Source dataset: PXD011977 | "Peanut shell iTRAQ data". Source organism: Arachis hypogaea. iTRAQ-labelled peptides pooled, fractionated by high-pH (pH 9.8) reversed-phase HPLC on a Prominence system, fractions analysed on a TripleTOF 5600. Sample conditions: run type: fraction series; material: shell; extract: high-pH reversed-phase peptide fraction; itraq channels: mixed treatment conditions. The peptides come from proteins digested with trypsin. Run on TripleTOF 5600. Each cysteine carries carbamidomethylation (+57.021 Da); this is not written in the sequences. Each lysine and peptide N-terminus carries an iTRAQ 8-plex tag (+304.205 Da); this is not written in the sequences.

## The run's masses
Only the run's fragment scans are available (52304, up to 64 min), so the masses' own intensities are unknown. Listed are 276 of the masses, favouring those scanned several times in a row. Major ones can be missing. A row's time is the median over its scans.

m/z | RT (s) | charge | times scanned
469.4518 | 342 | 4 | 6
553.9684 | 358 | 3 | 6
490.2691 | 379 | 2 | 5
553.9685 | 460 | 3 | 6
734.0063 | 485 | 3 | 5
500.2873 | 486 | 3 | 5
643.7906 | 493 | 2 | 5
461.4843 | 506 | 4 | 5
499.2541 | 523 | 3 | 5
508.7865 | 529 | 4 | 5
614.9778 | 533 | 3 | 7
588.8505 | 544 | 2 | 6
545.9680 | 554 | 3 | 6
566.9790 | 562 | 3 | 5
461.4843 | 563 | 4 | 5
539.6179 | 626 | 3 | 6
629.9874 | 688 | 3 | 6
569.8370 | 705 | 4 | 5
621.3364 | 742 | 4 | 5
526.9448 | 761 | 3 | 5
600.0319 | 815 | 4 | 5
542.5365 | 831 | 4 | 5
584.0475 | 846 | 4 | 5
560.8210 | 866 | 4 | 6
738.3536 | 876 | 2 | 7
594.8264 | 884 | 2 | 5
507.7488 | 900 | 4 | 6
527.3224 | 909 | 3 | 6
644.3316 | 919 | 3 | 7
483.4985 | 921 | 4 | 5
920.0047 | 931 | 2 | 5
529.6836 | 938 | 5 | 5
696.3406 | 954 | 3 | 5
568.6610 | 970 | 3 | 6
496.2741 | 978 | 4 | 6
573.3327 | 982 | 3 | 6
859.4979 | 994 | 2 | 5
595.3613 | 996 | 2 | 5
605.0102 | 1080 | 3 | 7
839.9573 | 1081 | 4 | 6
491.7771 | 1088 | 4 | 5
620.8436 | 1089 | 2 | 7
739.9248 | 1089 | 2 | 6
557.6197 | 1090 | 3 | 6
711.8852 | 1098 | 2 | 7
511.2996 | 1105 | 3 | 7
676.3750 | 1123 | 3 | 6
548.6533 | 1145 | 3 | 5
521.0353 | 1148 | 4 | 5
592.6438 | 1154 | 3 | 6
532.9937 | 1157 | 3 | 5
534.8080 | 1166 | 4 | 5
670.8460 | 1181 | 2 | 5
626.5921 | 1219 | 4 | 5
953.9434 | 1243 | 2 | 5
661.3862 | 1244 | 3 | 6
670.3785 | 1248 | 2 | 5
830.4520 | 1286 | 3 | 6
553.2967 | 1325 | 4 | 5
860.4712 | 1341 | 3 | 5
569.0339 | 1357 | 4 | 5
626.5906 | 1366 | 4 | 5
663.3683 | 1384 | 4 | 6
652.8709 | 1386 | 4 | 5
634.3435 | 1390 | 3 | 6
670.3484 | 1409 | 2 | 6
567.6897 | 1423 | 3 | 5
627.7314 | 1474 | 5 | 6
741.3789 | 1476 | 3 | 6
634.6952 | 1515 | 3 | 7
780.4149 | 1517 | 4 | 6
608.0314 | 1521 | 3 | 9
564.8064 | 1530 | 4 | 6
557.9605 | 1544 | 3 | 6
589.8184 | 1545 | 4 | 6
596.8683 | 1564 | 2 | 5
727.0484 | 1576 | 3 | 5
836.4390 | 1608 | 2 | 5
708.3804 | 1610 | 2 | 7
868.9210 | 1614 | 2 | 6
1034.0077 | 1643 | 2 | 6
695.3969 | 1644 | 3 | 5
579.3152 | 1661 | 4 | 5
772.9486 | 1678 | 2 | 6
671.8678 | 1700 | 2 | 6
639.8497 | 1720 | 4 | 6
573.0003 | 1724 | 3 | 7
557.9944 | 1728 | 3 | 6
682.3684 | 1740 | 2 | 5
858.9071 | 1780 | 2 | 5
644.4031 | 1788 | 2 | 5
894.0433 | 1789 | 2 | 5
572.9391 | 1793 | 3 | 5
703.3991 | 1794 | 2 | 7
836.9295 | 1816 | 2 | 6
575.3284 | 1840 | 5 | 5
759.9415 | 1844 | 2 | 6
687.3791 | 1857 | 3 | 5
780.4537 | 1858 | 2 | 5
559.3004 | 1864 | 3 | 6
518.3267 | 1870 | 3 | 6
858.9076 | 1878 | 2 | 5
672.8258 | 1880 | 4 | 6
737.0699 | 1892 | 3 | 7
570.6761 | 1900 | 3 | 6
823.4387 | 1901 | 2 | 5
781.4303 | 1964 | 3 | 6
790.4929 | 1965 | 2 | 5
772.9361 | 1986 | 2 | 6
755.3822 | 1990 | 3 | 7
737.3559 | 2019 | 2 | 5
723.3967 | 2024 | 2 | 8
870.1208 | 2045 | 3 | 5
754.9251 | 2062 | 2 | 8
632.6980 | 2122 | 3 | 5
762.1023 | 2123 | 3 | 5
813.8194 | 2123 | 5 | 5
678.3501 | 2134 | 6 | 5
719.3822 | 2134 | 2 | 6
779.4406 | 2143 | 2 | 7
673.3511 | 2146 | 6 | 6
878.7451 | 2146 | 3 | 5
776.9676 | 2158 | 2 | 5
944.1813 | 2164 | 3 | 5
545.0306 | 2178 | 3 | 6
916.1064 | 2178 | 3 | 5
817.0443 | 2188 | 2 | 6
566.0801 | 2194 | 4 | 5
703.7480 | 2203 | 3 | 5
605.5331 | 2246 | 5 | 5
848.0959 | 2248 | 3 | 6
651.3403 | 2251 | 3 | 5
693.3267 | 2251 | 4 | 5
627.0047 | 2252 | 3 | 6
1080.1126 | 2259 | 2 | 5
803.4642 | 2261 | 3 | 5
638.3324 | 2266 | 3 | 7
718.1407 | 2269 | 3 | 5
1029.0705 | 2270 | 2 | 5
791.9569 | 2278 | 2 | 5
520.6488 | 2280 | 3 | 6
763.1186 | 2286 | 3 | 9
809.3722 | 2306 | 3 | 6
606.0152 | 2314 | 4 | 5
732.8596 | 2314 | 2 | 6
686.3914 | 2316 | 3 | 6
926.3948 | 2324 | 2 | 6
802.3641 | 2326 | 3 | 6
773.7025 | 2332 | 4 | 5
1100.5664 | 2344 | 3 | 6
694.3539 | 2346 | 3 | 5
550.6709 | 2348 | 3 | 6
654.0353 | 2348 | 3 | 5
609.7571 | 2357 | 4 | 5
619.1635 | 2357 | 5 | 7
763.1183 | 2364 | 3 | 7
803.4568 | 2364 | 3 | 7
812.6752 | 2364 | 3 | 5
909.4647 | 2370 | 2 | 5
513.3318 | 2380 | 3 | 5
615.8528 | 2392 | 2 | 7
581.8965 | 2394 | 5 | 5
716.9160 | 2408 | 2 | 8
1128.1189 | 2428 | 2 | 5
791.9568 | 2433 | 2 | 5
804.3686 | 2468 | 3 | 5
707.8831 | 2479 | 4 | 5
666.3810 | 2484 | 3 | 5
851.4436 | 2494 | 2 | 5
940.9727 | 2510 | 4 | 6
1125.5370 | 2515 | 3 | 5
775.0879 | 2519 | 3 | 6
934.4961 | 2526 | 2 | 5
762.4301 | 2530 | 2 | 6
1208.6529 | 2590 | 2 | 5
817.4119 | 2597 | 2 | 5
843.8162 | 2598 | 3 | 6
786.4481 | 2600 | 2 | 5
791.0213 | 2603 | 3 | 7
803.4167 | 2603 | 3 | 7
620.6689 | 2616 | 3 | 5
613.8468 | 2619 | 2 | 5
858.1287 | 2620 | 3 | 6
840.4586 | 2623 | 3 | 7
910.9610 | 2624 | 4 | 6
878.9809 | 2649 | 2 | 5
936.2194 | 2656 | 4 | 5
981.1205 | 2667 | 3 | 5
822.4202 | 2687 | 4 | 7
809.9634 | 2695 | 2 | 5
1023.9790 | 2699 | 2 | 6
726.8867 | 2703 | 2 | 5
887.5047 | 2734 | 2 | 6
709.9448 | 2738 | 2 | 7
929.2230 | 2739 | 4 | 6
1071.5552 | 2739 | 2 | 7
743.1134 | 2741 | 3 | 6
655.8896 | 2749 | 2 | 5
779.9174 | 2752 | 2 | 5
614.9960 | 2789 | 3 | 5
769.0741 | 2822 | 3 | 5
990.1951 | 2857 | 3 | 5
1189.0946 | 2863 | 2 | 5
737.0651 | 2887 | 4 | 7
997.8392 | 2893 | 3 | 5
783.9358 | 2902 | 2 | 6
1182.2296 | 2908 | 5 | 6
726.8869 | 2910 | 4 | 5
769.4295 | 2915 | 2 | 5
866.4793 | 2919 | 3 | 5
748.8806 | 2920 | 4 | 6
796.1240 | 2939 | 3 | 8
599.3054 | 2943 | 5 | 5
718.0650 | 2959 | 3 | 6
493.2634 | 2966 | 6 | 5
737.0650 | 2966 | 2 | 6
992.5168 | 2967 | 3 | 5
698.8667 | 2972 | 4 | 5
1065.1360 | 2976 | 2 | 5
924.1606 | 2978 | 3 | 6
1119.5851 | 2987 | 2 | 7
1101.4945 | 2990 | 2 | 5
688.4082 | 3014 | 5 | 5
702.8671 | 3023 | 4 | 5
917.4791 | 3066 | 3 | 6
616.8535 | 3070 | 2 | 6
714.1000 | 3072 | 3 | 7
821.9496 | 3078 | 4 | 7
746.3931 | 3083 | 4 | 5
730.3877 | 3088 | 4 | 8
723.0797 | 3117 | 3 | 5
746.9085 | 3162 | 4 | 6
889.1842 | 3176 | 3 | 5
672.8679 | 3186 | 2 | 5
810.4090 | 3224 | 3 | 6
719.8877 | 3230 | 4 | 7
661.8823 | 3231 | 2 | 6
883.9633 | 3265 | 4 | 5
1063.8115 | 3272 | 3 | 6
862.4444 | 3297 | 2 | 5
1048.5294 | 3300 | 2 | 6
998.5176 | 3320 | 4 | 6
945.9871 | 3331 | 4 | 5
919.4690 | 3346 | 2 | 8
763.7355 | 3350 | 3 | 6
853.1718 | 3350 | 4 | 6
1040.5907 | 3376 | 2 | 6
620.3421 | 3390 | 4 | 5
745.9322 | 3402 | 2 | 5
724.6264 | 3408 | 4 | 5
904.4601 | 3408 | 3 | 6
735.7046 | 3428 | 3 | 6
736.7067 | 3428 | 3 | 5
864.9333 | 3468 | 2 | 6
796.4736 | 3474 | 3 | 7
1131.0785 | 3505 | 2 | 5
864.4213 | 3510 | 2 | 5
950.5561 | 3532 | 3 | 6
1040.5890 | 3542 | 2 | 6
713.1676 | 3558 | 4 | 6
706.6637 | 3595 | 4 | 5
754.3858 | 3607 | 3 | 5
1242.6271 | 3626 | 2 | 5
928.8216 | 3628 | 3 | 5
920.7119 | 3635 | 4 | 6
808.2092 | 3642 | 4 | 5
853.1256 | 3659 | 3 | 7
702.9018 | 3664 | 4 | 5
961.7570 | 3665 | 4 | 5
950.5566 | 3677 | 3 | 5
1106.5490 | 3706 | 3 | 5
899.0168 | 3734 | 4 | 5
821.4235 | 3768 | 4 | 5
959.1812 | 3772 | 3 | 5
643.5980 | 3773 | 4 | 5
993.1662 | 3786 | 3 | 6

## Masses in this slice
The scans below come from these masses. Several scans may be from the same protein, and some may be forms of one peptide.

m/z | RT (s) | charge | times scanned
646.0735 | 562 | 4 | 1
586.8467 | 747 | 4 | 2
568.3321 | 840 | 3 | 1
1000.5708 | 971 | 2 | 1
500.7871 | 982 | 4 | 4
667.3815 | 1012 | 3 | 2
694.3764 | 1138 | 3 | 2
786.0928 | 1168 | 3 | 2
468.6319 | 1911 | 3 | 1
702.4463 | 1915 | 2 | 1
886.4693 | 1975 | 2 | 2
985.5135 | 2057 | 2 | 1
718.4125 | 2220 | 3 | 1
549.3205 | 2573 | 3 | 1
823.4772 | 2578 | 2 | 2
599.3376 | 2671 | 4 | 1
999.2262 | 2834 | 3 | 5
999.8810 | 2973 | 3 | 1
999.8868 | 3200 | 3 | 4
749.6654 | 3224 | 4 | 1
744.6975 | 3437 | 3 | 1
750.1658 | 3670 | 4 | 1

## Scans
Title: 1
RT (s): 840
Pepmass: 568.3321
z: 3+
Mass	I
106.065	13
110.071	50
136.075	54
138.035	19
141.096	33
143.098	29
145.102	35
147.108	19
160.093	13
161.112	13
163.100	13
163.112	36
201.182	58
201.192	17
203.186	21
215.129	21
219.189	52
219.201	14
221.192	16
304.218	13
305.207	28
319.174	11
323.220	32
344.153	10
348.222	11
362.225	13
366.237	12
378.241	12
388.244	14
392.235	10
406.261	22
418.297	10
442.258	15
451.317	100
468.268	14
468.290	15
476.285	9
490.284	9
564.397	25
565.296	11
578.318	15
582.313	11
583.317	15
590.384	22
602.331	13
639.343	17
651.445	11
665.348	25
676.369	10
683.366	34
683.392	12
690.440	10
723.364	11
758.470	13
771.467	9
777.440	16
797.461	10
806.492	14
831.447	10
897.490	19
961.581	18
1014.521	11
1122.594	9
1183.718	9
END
Best match: YGGTITNQIK (0.99)
Source protein: valine--tRNA ligase (Ahy_B06g083982, A0A444YQZ8)
Fragment ions: y1 (451.317) | y2 (564.397) | y4 (806.492) | b1 (468.268) | b3 (582.313) | b4 (683.366) | b6 (897.490) | b4-H2O (665.348) | b8-NH3 (1122.594) | int. TNQ (344.153) | imm(Y) (136.075) | cleaved tag (305.207)

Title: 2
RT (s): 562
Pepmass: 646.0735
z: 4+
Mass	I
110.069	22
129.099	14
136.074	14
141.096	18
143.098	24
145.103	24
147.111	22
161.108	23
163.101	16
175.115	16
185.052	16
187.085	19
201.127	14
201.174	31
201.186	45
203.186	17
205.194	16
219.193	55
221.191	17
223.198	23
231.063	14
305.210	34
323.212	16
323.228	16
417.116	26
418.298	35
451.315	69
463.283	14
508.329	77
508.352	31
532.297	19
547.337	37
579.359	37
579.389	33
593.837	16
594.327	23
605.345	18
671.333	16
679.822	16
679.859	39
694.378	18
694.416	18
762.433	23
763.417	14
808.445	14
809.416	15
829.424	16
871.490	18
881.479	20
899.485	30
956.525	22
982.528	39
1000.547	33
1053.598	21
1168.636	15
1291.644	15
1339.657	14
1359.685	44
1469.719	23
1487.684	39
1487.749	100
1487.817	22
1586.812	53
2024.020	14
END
Best match: LEQSHTVSGDEVADDDAGK (0.99)
Source protein: OTU domain-containing protein (Ahy_A08g039525, A0A445BWJ3)
Fragment ions: y1 (451.315) | y4 (694.416) | y5 (809.416) | b1 (418.298) | b2 (547.337) | b4 (762.433) | b5 (899.485) | b6 (1000.547) | b10++ (679.859) | b11 (1487.749) | b12 (1586.812) | b13++ (829.424) | b5-H2O (881.479) | b6-H2O (982.528) | b8-H2O (1168.636) | b10-NH3++ (671.333) | b11-H2O (1469.719) | imm(H) (110.069)

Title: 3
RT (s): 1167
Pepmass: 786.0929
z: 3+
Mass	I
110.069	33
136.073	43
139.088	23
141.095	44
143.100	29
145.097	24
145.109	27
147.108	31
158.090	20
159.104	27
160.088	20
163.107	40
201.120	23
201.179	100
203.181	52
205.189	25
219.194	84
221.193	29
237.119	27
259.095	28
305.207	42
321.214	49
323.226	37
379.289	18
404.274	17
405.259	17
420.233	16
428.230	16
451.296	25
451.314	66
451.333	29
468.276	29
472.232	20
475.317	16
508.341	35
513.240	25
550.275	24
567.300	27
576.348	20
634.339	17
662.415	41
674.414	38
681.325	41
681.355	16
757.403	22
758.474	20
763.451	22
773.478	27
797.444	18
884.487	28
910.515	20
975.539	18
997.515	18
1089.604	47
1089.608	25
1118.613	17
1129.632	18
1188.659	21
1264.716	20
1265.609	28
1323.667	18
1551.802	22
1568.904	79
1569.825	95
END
Best match: VAAQVPDSGPCVTYVGK (0.70)
Source protein: 6-phosphogluconate dehydrogenase, decarboxylating (Ahy_A10g047332, A0A445B2A8), if the peptide is right
Fragment ions: y1 (451.314) | y2 (508.341) | b1 (404.274) | b2 (475.317) | b4 (674.414) | b5 (773.478) | b9 (1129.632) | y9-NH3++ (634.339) | imm(Y) (136.073)

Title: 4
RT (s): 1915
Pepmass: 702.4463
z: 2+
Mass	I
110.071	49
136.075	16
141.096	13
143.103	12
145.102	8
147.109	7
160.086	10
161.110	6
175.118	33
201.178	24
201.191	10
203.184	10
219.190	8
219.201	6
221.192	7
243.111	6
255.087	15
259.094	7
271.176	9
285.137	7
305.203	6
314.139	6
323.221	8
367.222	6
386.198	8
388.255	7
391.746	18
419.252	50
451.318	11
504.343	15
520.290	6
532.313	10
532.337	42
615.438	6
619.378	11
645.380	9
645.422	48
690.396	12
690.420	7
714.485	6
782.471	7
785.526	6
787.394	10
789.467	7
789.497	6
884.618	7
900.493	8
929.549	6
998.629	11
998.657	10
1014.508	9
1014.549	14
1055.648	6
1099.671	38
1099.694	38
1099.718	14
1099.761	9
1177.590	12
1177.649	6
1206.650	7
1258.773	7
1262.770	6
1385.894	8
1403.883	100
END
Best match: TNVAVLTILR (0.90)
Source protein: RNA helicase (Ahy_A02g005841, A0A445E8L3)
Fragment ions: y1 (175.118) | y6 (714.485) | y7 (785.526) | y9 (998.629) | b3 (619.378) | b4 (690.420) | b5 (789.467) | y2-NH3 (271.176) | b8-NH3 (1099.671) | prec (1403.883)
Probably mixed in: NIIHFYNLANQAVER/3 at m/z 702.72, with b2 (532.337) | b3 (645.422) | y8 (900.493) | b5 (929.549) | y10 (1177.590) | b7 (1206.650)

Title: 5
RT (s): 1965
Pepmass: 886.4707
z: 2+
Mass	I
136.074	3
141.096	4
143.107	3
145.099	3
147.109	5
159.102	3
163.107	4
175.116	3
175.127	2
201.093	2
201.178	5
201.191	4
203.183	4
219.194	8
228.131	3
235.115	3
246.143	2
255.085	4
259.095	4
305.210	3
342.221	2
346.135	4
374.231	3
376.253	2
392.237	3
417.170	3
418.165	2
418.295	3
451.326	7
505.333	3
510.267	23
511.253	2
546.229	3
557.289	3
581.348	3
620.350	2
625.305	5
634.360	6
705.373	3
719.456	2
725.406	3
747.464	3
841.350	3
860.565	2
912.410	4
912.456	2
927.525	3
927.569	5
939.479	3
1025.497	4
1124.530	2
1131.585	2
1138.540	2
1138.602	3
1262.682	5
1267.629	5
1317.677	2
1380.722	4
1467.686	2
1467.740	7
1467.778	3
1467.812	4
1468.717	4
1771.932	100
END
Best match: SLELIASEN[Deamidated]FTSR (0.99)
Source protein: Serine hydroxymethyltransferase (Ahy_B04g072808, A0A444ZP19)
Fragment ions: y1 (175.116) | y4 (510.267) | y5 (625.305) | y8 (912.410) | y9 (1025.497) | y10 (1138.602) | y11 (1267.629) | y12 (1380.722) | b1 (392.237) | b2 (505.333) | b3 (634.360) | b4 (747.464) | b9 (1262.682)

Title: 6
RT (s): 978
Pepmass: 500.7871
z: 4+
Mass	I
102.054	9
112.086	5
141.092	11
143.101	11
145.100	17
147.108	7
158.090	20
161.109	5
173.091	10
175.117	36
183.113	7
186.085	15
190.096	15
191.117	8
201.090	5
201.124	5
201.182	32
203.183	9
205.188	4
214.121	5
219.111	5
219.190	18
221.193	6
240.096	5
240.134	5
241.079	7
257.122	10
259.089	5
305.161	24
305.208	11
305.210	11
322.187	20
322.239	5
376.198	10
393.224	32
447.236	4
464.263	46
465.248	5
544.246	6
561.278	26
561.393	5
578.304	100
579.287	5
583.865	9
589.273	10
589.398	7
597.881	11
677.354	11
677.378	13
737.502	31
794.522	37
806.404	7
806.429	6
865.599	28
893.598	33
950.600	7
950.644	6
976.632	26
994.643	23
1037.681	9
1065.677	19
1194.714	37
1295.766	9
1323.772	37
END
Best match: KGVTAEEVNAAFR (0.99)
Source protein: Glyceraldehyde-3-phosphate dehydrogenase (Ahy_A07g034900, A0A445CD15)
Fragment ions: y1 (175.117) | y2 (322.187) | y3 (393.224) | y4 (464.263) | y5 (578.304) | y6 (677.378) | y7 (806.404) | b1 (737.502) | b2 (794.522) | b3 (893.598) | b4 (994.643) | b5 (1065.677) | b6 (1194.714) | b7 (1323.772) | y1-NH3 (158.090) | y2-NH3 (305.161) | y3-NH3 (376.198) | y4-NH3 (447.236) | y5-NH3 (561.278) | b4-H2O (976.632) | a3 (865.599) | a5 (1037.681) | a7 (1295.766) | int. TA (173.091) | int. VT-H2O (183.113) | int. NA (186.085) | int. AF-CO (191.117) | int. VT (201.124) | int. AF (219.111) | int. EE-H2O (241.079) | int. NAA (257.122) | int. EE (259.089) | imm(E) (102.054) | imm(R-NH3) (112.086) | cleaved tag (305.210)

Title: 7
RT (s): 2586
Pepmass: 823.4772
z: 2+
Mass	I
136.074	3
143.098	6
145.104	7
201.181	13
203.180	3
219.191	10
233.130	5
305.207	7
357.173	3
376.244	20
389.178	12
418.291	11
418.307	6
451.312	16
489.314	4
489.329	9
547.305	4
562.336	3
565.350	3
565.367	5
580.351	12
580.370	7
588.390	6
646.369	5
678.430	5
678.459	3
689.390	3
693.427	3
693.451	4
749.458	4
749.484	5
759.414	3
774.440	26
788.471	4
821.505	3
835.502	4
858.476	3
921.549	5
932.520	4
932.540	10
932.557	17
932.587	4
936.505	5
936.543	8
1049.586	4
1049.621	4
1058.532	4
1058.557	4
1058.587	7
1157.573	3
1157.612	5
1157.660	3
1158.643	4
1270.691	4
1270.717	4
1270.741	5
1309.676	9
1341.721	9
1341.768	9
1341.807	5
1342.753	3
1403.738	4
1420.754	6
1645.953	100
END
Best match: ALVAEVVGNLSNR (0.90)
Source protein: RNA helicase (Ahy_A02g005841, A0A445E8L3)
Fragment ions: y7 (759.414) | y8 (858.476) | y10 (1058.557) | y11 (1157.612) | y12 (1270.717) | b1 (376.244) | b2 (489.329) | b3 (588.390) | b5 (788.471) | b9 (1157.660) | b10 (1270.741) | prec (1645.953)

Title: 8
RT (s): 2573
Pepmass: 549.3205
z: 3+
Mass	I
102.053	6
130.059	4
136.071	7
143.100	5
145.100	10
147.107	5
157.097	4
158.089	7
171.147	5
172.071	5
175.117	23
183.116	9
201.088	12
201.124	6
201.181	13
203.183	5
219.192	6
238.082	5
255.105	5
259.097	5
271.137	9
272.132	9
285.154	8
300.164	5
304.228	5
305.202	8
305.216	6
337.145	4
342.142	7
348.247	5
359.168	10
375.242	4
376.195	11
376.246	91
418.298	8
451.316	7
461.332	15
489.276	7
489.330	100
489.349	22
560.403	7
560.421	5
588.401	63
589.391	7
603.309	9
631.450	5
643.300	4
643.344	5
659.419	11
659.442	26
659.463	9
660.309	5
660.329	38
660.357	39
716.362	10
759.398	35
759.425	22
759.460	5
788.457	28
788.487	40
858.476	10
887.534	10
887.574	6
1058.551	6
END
The same neutral mass as scan 7, in a different charge state and at about the same time. Shared peaks include that scan's b1, b2, b3, b5, y7, y8 and y10.
Best match: ALVAEVVGNLSNR (0.99)
Source protein: RNA helicase (Ahy_A02g005841, A0A445E8L3)
Fragment ions: y1 (175.117) | y3 (376.195) | y4 (489.276) | y5 (603.309) | y6 (660.329) | y7 (759.398) | y8 (858.476) | y10 (1058.551) | b1 (376.246) | b2 (489.330) | b3 (588.401) | b4 (659.442) | b5 (788.487) | b6 (887.534) | y1-NH3 (158.089) | y2-NH3 (272.132) | y3-NH3 (359.168) | y6-NH3 (643.300) | a1 (348.247) | a2 (461.332) | a3 (560.403) | int. VG (157.097) | int. GN (172.071) | int. AE (201.088) | int. LS (201.124) | int. VGN (271.137) | int. GNL (285.154) | imm(E) (102.053)

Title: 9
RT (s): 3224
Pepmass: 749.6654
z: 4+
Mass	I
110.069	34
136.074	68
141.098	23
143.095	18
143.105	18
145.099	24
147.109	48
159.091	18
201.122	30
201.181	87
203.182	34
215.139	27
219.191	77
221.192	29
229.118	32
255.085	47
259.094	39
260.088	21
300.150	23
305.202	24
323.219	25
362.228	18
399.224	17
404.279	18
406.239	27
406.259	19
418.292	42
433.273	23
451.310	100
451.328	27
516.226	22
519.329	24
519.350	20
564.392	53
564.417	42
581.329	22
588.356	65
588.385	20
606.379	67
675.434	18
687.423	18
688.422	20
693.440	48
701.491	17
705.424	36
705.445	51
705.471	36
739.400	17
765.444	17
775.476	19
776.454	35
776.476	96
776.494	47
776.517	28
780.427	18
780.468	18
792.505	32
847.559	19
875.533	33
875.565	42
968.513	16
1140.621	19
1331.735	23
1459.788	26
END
Best match: TLSVAVTNDNGDITTIAQVVDLK (0.90)
Source protein: Galactose-binding lectin (P02872)
Fragment ions: y1 (451.310) | y2 (564.392) | b1 (406.259) | b2 (519.350) | b3 (606.379) | b4 (705.445) | b5 (776.476) | b6 (875.565) | b3-H2O (588.356) | b4-H2O (687.423) | a6 (847.559)

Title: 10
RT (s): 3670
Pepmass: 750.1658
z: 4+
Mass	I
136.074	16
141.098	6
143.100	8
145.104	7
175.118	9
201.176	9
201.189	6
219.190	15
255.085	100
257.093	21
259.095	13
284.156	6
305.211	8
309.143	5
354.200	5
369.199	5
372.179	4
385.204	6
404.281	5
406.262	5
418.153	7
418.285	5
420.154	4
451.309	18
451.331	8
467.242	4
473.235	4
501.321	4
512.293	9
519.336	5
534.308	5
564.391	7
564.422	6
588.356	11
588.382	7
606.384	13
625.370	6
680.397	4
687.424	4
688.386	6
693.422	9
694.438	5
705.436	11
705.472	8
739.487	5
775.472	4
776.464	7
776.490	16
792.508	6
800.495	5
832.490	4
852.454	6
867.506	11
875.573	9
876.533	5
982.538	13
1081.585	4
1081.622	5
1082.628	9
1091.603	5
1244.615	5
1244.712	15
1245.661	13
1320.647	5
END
Best match: TLSVAVTNDNGDITTIADVVELK selected as M+1 (0.45); alternatively TLSVAVTN[Deamidated]DN[Deamidated]GDITTIAQVVDLK (0.15)
Different peptides fit this precursor.
Source protein: Legume lectin domain-containing protein (Ahy_A09g041436, A0A445BCS4), if the peptide is right
Fragment ions under the best match: y1 (451.309) | y2 (564.391) | y4 (792.508) | b1 (406.262) | b2 (519.336) | b3 (606.384) | b4 (705.436) | b5 (776.490) | y4-NH3 (775.472) | y10-NH3++ (688.386) | b2-H2O (501.321) | b3-H2O (588.356) | b4-H2O (687.424) | cleaved tag (305.211)

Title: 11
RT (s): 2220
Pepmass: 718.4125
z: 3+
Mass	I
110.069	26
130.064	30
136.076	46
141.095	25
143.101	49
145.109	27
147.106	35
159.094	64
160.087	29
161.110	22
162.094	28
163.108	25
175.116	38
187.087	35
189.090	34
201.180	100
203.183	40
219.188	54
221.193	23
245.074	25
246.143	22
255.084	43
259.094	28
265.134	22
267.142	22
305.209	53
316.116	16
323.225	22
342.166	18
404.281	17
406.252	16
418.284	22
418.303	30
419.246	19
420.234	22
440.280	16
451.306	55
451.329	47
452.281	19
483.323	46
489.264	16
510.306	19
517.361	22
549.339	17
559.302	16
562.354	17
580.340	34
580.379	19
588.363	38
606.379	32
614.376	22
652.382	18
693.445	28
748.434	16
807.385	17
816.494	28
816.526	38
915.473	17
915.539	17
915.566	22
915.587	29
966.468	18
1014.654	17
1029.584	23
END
Best match: ITSPLVVDEAMLEK (0.90)
Source protein: Lon protease homolog 2, peroxisomal (Ahy_Scaffold1g107045, A0A444WUH2)
Fragment ions: y1 (451.329) | y3 (693.445) | b1 (418.303) | b3 (606.379) | b5 (816.526) | b6 (915.587) | b7 (1014.654) | y2-H2O (562.354) | b3-H2O (588.363)

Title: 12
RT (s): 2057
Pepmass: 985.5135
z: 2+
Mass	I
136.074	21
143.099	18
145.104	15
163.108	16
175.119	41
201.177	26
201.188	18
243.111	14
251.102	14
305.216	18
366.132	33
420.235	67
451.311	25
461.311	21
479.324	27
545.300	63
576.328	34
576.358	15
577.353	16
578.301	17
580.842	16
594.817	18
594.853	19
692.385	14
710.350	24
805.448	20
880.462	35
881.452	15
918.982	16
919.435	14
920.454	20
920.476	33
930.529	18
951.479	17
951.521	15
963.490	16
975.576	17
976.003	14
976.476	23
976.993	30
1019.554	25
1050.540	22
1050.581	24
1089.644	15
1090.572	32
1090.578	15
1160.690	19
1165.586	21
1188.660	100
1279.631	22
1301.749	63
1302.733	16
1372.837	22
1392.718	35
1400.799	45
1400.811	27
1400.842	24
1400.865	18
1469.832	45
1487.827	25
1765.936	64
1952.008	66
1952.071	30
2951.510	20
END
Best match: DGTLNDVAGLYSGLDR (0.99)
Source protein: valine--tRNA ligase (Ahy_B06g083982, A0A444YQZ8)
Fragment ions: y1 (175.119) | y6 (710.350) | y8 (880.462) | y9 (951.479) | y10 (1050.540) | y11 (1165.586) | y12 (1279.631) | y13 (1392.718) | b1 (420.235) | b3 (578.301) | b5 (805.448) | b6 (920.454) | b8 (1090.572) | prec-NH3++ (976.993) | imm(Y) (136.074)

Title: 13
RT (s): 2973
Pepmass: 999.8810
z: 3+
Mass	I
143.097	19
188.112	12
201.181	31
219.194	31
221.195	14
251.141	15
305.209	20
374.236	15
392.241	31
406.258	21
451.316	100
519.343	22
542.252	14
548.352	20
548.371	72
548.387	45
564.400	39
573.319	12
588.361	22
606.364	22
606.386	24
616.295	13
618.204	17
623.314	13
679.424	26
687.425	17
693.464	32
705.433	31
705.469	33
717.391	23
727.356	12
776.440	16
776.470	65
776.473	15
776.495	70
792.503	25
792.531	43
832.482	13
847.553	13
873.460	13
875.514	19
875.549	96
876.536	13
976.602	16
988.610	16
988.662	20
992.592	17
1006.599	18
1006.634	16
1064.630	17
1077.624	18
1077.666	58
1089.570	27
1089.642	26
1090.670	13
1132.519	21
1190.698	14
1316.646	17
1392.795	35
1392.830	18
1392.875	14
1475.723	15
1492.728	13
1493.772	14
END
Compared with scan 9, the neutral mass is about 1.99 Da heavier. The peaks in common include scan 9's b1, b2, b3, b4, b5, b6, y1 and y2.
Best match: TLSVAVTNDN[Deamidated]GDITTIAQ[Deamidated]VVDLK (0.85); alternatively TLSVAVTN[Deamidated]DNGDITTIAQ[Deamidated]VVDLK (0.10)
The fragments leave the site open.
Source protein: Galactose-binding lectin (P02872)
Fragment ions under the best match: y1 (451.316) | y2 (564.400) | y3 (679.424) | y6 (1006.599) | y7 (1077.666) | y10 (1392.830) | b1 (406.258) | b2 (519.343) | b3 (606.386) | b4 (705.433) | b5 (776.473) | b6 (875.549) | b7 (976.602) | b12 (1492.728) | y6-H2O (988.610) | b3-H2O (588.361) | b4-H2O (687.425) | b12-NH3 (1475.723) | a6 (847.553) | cleaved tag (305.209)

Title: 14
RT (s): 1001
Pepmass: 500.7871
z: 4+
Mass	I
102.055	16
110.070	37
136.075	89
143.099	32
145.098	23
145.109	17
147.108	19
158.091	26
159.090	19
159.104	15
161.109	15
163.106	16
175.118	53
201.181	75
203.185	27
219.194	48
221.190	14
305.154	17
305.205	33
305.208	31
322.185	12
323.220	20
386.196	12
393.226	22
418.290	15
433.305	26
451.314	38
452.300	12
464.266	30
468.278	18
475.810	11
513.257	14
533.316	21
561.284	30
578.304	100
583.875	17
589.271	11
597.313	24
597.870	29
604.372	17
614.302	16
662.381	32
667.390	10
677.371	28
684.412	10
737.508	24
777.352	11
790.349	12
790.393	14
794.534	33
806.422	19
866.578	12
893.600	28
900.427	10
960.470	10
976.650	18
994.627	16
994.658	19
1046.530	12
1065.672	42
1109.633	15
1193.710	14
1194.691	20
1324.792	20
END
The same precursor as scan 6 and at about the same time. Recurring here: that scan's b5, y1, y2, y3, y4, y5, y6 and y7.
Best match: KGVTAEEVNAAFR (0.99)
Source protein: Glyceraldehyde-3-phosphate dehydrogenase (Ahy_A07g034900, A0A445CD15)
Fragment ions: y1 (175.118) | y2 (322.185) | y3 (393.226) | y4 (464.266) | y5 (578.304) | y6 (677.371) | y7 (806.422) | b1 (737.508) | b2 (794.534) | b3 (893.600) | b4 (994.658) | b5 (1065.672) | b6++ (597.870) | b7++ (662.381) | y1-NH3 (158.091) | y5-NH3 (561.284) | b4-H2O (976.650) | imm(E) (102.055)

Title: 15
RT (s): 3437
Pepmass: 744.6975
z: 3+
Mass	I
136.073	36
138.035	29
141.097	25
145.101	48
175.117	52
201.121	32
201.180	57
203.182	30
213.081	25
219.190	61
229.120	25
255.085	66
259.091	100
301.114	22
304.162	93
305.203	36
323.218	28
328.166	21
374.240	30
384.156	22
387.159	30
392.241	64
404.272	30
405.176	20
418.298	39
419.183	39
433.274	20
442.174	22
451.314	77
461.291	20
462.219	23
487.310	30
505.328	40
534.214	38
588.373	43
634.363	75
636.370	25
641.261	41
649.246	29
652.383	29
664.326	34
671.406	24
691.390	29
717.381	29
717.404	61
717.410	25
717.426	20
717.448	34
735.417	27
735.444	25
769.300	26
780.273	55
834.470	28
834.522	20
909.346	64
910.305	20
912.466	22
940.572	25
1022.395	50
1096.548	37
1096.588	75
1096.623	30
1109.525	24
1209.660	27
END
Best match: SIETVFDLLEMDDDER selected as M+1 (0.99)
Source protein: RNA helicase (Ahy_A02g005841, A0A445E8L3)
Fragment ions: y1 (175.117) | y2 (304.162) | y3 (419.183) | y4 (534.214) | y5 (649.246) | y6 (780.273) | y8 (1022.395) | b1 (392.241) | b2 (505.328) | b3 (634.363) | b4 (735.417) | b5 (834.470) | b7 (1096.588) | b8 (1209.660) | b2-H2O (487.310) | b4-H2O (717.410)

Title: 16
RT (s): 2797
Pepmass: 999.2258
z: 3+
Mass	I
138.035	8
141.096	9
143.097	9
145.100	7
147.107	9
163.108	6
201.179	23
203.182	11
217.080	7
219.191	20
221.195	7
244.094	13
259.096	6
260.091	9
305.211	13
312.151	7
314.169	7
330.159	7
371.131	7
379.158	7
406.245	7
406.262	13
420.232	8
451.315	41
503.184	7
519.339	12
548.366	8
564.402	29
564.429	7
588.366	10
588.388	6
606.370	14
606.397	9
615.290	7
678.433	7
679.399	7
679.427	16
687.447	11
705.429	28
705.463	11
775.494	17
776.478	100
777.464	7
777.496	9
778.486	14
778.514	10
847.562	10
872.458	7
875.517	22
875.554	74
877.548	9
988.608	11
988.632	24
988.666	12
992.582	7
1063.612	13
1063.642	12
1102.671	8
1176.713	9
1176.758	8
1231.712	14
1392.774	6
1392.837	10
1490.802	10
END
Best match: TLSVAVINESGDINTIADVVDLK selected as M+1 (0.90)
Source protein: a variant or close relative of Legume lectin domain-containing protein (Ahy_A09g041435, A0A445BCS5)
Fragment ions: y1 (451.315) | y2 (564.402) | y3 (679.427) | y4 (778.486) | y6 (992.582) | y7 (1063.642) | y8 (1176.713) | b1 (406.262) | b2 (519.339) | b3 (606.370) | b5 (776.478) | b6 (875.554) | b7 (988.632) | b8 (1102.671) | b9 (1231.712) | b12 (1490.802) | b3-H2O (588.366) | b4-H2O (687.447) | int. ES (217.080) | int. NE (244.094) | int. DVV (314.169) | cleaved tag (305.211)

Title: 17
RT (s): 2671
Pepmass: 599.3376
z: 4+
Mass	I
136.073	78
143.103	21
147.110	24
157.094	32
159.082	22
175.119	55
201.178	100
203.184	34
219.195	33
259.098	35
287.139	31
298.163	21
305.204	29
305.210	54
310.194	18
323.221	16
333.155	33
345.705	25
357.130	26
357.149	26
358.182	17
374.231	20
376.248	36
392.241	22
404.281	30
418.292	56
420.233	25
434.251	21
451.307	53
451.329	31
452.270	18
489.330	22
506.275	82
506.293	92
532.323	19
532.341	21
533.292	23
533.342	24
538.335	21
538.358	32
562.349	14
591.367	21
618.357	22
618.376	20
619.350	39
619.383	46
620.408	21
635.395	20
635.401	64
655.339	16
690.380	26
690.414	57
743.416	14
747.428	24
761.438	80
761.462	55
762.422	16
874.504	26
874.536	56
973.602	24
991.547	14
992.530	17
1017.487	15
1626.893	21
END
Best match: GLSQAQIGDMVSAQKPR (0.35); alternatively LASNAAKGTNESPQIQR selected as M+1 (0.10)
Different peptides fit this precursor.
Source protein: Mediator of RNA polymerase II transcription subunit 14 (Ahy_B06g081219, A0A444YKN4), if the peptide is right
Fragment ions under the best match: y1 (175.119) | b3 (562.349) | b4 (690.414) | b5 (761.438) | cleaved tag (305.210)

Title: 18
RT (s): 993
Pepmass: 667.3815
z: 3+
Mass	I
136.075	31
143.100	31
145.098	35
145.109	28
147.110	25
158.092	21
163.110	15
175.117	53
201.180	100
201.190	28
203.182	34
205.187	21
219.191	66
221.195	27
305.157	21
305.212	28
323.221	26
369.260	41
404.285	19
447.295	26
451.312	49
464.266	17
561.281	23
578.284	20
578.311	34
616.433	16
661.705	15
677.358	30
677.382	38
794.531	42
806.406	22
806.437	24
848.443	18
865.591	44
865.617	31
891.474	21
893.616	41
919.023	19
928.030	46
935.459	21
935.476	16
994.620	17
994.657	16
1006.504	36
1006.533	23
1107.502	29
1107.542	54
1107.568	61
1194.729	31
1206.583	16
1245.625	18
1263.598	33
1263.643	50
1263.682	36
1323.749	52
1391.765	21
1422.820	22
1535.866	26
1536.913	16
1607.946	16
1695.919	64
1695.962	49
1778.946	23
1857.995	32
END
The same neutral mass as scan 6, in a different charge state and at about the same time. Recurring here: scan 6's b4, b6, b7, y1, y4, y5, y6 and y7.
Best match: KGVTAEEVNAAFR (0.99)
Source protein: Glyceraldehyde-3-phosphate dehydrogenase (Ahy_A07g034900, A0A445CD15)
Fragment ions: y1 (175.117) | y4 (464.266) | y5 (578.311) | y6 (677.382) | y7 (806.406) | y8 (935.459) | y9 (1006.504) | y10 (1107.542) | y12 (1263.643) | b1++ (369.260) | b2 (794.531) | b3 (893.616) | b4 (994.657) | b6 (1194.729) | b7 (1323.749) | b8 (1422.820) | b9 (1536.913) | b10 (1607.946) | y1-NH3 (158.092) | y2-NH3 (305.157) | y5-NH3 (561.281) | y12-H2O (1245.625) | a3 (865.617) | prec-NH3+++ (661.705) | cleaved tag (305.212)

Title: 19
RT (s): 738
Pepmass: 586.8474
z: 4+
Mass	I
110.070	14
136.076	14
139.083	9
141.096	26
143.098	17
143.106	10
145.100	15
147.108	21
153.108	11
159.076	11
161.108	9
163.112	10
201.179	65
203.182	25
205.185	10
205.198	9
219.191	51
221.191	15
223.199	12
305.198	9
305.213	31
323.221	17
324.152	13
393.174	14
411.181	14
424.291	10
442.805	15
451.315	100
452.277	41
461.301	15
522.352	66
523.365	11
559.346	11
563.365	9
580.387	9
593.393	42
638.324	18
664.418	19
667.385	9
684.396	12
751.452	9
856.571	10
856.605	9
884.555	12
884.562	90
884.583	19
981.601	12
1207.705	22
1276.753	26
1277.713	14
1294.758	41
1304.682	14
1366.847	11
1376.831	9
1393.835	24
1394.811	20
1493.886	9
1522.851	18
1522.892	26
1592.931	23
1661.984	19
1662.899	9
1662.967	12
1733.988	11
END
Best match: FKPPESVQASAAAK selected as M+1 (0.80); alternatively FKPPESVQ[Deamidated]ASAAAK (0.10)
A deamidated peptide is hard to tell from a heavier isotope of the unmodified one.
Source protein: Protein MAINTENANCE OF PSII UNDER HIGH LIGHT 1 (Ahy_A08g040587, A0A445C0B7)
Fragment ions under the best match: y1 (451.315) | y2 (522.352) | y3 (593.393) | y4 (664.418) | y5 (751.452) | b1 (452.277) | b2 (884.583) | b6 (1294.758) | b7 (1393.835) | b9 (1592.931) | b6-H2O (1276.753) | b6-NH3 (1277.713) | b10-NH3 (1662.899) | b11-NH3 (1733.988) | a1 (424.291) | a2 (856.571) | int. PPE (324.152) | cleaved tag (305.213)

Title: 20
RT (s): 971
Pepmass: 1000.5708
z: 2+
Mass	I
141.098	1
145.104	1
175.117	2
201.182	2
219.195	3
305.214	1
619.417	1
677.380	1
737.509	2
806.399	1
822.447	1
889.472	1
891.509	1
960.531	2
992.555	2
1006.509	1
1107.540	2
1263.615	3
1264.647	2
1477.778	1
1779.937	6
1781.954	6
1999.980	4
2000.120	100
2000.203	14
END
Same neutral mass as scan 18, in a different charge state and at about the same time. The peaks in common include that scan's y1, y6, y9 and y10.
Best match: KGVTAEEVNAAFR (0.90)
Source protein: Glyceraldehyde-3-phosphate dehydrogenase (Ahy_A07g034900, A0A445CD15)
Fragment ions: y1 (175.117) | y6 (677.380) | y9 (1006.509) | y10 (1107.540) | y12 (1263.615) | b1 (737.509) | prec (2000.120) | cleaved tag (305.214)

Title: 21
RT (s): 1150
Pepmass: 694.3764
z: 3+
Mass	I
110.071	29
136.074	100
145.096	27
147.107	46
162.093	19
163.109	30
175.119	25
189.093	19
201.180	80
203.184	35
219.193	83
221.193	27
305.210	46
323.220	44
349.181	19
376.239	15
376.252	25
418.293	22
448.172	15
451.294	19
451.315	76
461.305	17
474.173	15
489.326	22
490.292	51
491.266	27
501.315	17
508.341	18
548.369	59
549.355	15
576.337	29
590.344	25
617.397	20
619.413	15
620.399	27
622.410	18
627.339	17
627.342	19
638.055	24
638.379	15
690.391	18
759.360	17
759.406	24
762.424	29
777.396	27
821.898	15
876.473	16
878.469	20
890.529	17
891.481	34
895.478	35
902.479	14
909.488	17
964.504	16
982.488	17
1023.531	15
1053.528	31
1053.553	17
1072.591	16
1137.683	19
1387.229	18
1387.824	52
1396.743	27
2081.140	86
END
Best match: GVDNSIYYM[Oxidation]VAPK (0.99)
Source protein: isoamylase (Ahy_B03g064535, A0A444ZZS4)
Fragment ions: y1 (451.315) | y2 (548.369) | y3 (619.413) | b2 (461.305) | b3 (576.337) | b5 (777.396) | b7 (1053.553) | b5-H2O (759.406) | imm(Y) (136.074) | cleaved tag (305.210)

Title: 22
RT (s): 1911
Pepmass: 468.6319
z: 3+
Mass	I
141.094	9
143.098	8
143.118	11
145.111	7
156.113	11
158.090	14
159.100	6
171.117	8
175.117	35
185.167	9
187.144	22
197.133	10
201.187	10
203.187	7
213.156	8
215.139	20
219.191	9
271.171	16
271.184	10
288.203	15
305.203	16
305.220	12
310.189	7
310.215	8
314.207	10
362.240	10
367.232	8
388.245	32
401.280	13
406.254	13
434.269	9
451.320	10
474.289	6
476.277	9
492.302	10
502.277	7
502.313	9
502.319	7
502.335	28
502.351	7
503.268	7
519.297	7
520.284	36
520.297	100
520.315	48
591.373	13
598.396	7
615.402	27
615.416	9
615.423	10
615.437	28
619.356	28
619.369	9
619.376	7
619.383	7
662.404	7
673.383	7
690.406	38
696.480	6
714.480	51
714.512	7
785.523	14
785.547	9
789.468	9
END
The same neutral mass as scan 4, in a different charge state and at about the same time. Recurring here: that scan's b3, b4, b5, y1, y6 and y7.
Best match: TNVAVLTILR (0.99)
Source protein: RNA helicase (Ahy_A02g005841, A0A445E8L3)
Fragment ions: y1 (175.117) | y2 (288.203) | y3 (401.280) | y4 (502.335) | y5 (615.416) | y6 (714.480) | y7 (785.523) | b1 (406.254) | b2 (520.297) | b3 (619.369) | b4 (690.406) | b5 (789.468) | y1-NH3 (158.090) | y2-NH3 (271.171) | y5-NH3 (598.396) | y6-H2O (696.480) | b2-NH3 (503.268) | b4-NH3 (673.383) | a2 (492.302) | a3 (591.373) | int. LT-CO (187.144) | int. LT (215.139) | int. VLT (314.207)

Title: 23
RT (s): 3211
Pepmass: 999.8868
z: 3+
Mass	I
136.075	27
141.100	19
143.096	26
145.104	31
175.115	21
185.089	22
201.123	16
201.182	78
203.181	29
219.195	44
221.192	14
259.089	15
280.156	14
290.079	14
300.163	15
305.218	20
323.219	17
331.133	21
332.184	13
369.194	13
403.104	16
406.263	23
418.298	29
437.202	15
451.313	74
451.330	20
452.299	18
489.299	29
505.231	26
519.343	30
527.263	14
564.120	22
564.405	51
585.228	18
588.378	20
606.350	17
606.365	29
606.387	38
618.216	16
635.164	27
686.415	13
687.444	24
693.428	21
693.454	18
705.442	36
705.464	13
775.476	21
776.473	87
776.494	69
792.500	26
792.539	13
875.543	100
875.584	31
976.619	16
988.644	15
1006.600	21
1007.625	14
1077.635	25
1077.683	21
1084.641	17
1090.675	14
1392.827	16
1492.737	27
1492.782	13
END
Best match: TLSVAVTNDNGDITTIADVVELK selected as M+1 (0.75); alternatively TLSVAVTNDN[Deamidated]GDITTIAQ[Deamidated]VVDLK (0.10)
Different peptides fit this precursor.
Source protein: Legume lectin domain-containing protein (Ahy_A09g041436, A0A445BCS4), if the peptide is right
Fragment ions under the best match: y1 (451.313) | y2 (564.405) | y3 (693.454) | y4 (792.500) | y6 (1006.600) | y7 (1077.635) | y10 (1392.827) | b1 (406.263) | b2 (519.343) | b3 (606.387) | b4 (705.442) | b5 (776.473) | b6 (875.543) | y4-NH3 (775.476) | b4-H2O (687.444)

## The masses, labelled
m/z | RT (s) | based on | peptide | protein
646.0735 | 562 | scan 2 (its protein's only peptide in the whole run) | LEQSHTVSGDEVADDDAGK | OTU domain-containing protein (A0A445BWJ3) (rests on one peptide)
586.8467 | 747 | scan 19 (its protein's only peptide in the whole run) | FKPPESVQASAAAK selected as M+1 (uncertain) | Protein MAINTENANCE OF PSII UNDER HIGH LIGHT 1 (A0A445C0B7) (rests on one peptide)
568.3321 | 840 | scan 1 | YGGTITNQIK | valine--tRNA ligase (A0A444YQZ8)
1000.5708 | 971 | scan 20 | KGVTAEEVNAAFR | Glyceraldehyde-3-phosphate dehydrogenase (A0A445CD15)
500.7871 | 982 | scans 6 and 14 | KGVTAEEVNAAFR | Glyceraldehyde-3-phosphate dehydrogenase (A0A445CD15)
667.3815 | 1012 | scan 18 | KGVTAEEVNAAFR | Glyceraldehyde-3-phosphate dehydrogenase (A0A445CD15)
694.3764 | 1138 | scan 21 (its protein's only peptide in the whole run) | GVDNSIYYM[Oxidation]VAPK | isoamylase (A0A444ZZS4) (rests on one peptide)
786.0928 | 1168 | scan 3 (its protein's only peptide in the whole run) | VAAQVPDSGPCVTYVGK (uncertain) | 6-phosphogluconate dehydrogenase, decarboxylating (A0A445B2A8), if the peptide is right (rests on one peptide)
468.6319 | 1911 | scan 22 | TNVAVLTILR | RNA helicase (A0A445E8L3)
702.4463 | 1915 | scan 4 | TNVAVLTILR | RNA helicase (A0A445E8L3)
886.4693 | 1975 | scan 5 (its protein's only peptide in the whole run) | SLELIASEN[Deamidated]FTSR | Serine hydroxymethyltransferase (A0A444ZP19) (rests on one peptide)
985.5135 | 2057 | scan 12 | DGTLNDVAGLYSGLDR | valine--tRNA ligase (A0A444YQZ8)
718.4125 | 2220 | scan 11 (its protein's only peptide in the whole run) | ITSPLVVDEAMLEK | Lon protease homolog 2, peroxisomal (A0A444WUH2) (rests on one peptide)
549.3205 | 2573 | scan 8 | ALVAEVVGNLSNR | RNA helicase (A0A445E8L3)
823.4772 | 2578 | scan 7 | ALVAEVVGNLSNR | RNA helicase (A0A445E8L3)
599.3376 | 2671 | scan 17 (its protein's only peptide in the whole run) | GLSQAQIGDMVSAQKPR (only a guess) | Mediator of RNA polymerase II transcription subunit 14 (A0A444YKN4), if the peptide is right (rests on one peptide)
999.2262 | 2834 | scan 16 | TLSVAVINESGDINTIADVVDLK selected as M+1 | a variant or close relative of Legume lectin domain-containing protein (A0A445BCS5)
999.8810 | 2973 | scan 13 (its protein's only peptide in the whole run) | TLSVAVTNDN[Deamidated]GDITTIAQ[Deamidated]VVDLK (site uncertain) | Galactose-binding lectin (P02872) (rests on one peptide)
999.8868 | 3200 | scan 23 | TLSVAVTNDNGDITTIADVVELK selected as M+1 (uncertain) | Legume lectin domain-containing protein (A0A445BCS4), if the peptide is right
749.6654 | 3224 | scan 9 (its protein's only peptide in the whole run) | TLSVAVTNDNGDITTIAQVVDLK | Galactose-binding lectin (P02872) (rests on one peptide)
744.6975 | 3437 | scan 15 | SIETVFDLLEMDDDER selected as M+1 | RNA helicase (A0A445E8L3)
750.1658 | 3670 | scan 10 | TLSVAVTNDNGDITTIADVVELK selected as M+1 (only a guess) | Legume lectin domain-containing protein (A0A445BCS4), if the peptide is right

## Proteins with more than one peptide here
- Scans 1 and 12: 2 peptides of valine--tRNA ligase (Ahy_B06g083982, A0A444YQZ8). These scans cover residues 200-209 and 378-393 of its 986 residues.
- Scans 4, 7, 8, 15 and 22: 3 peptides of RNA helicase (Ahy_A02g005841, A0A445E8L3). These scans cover residues 543-552, 580-592 and 2090-2105 of its 2252 residues.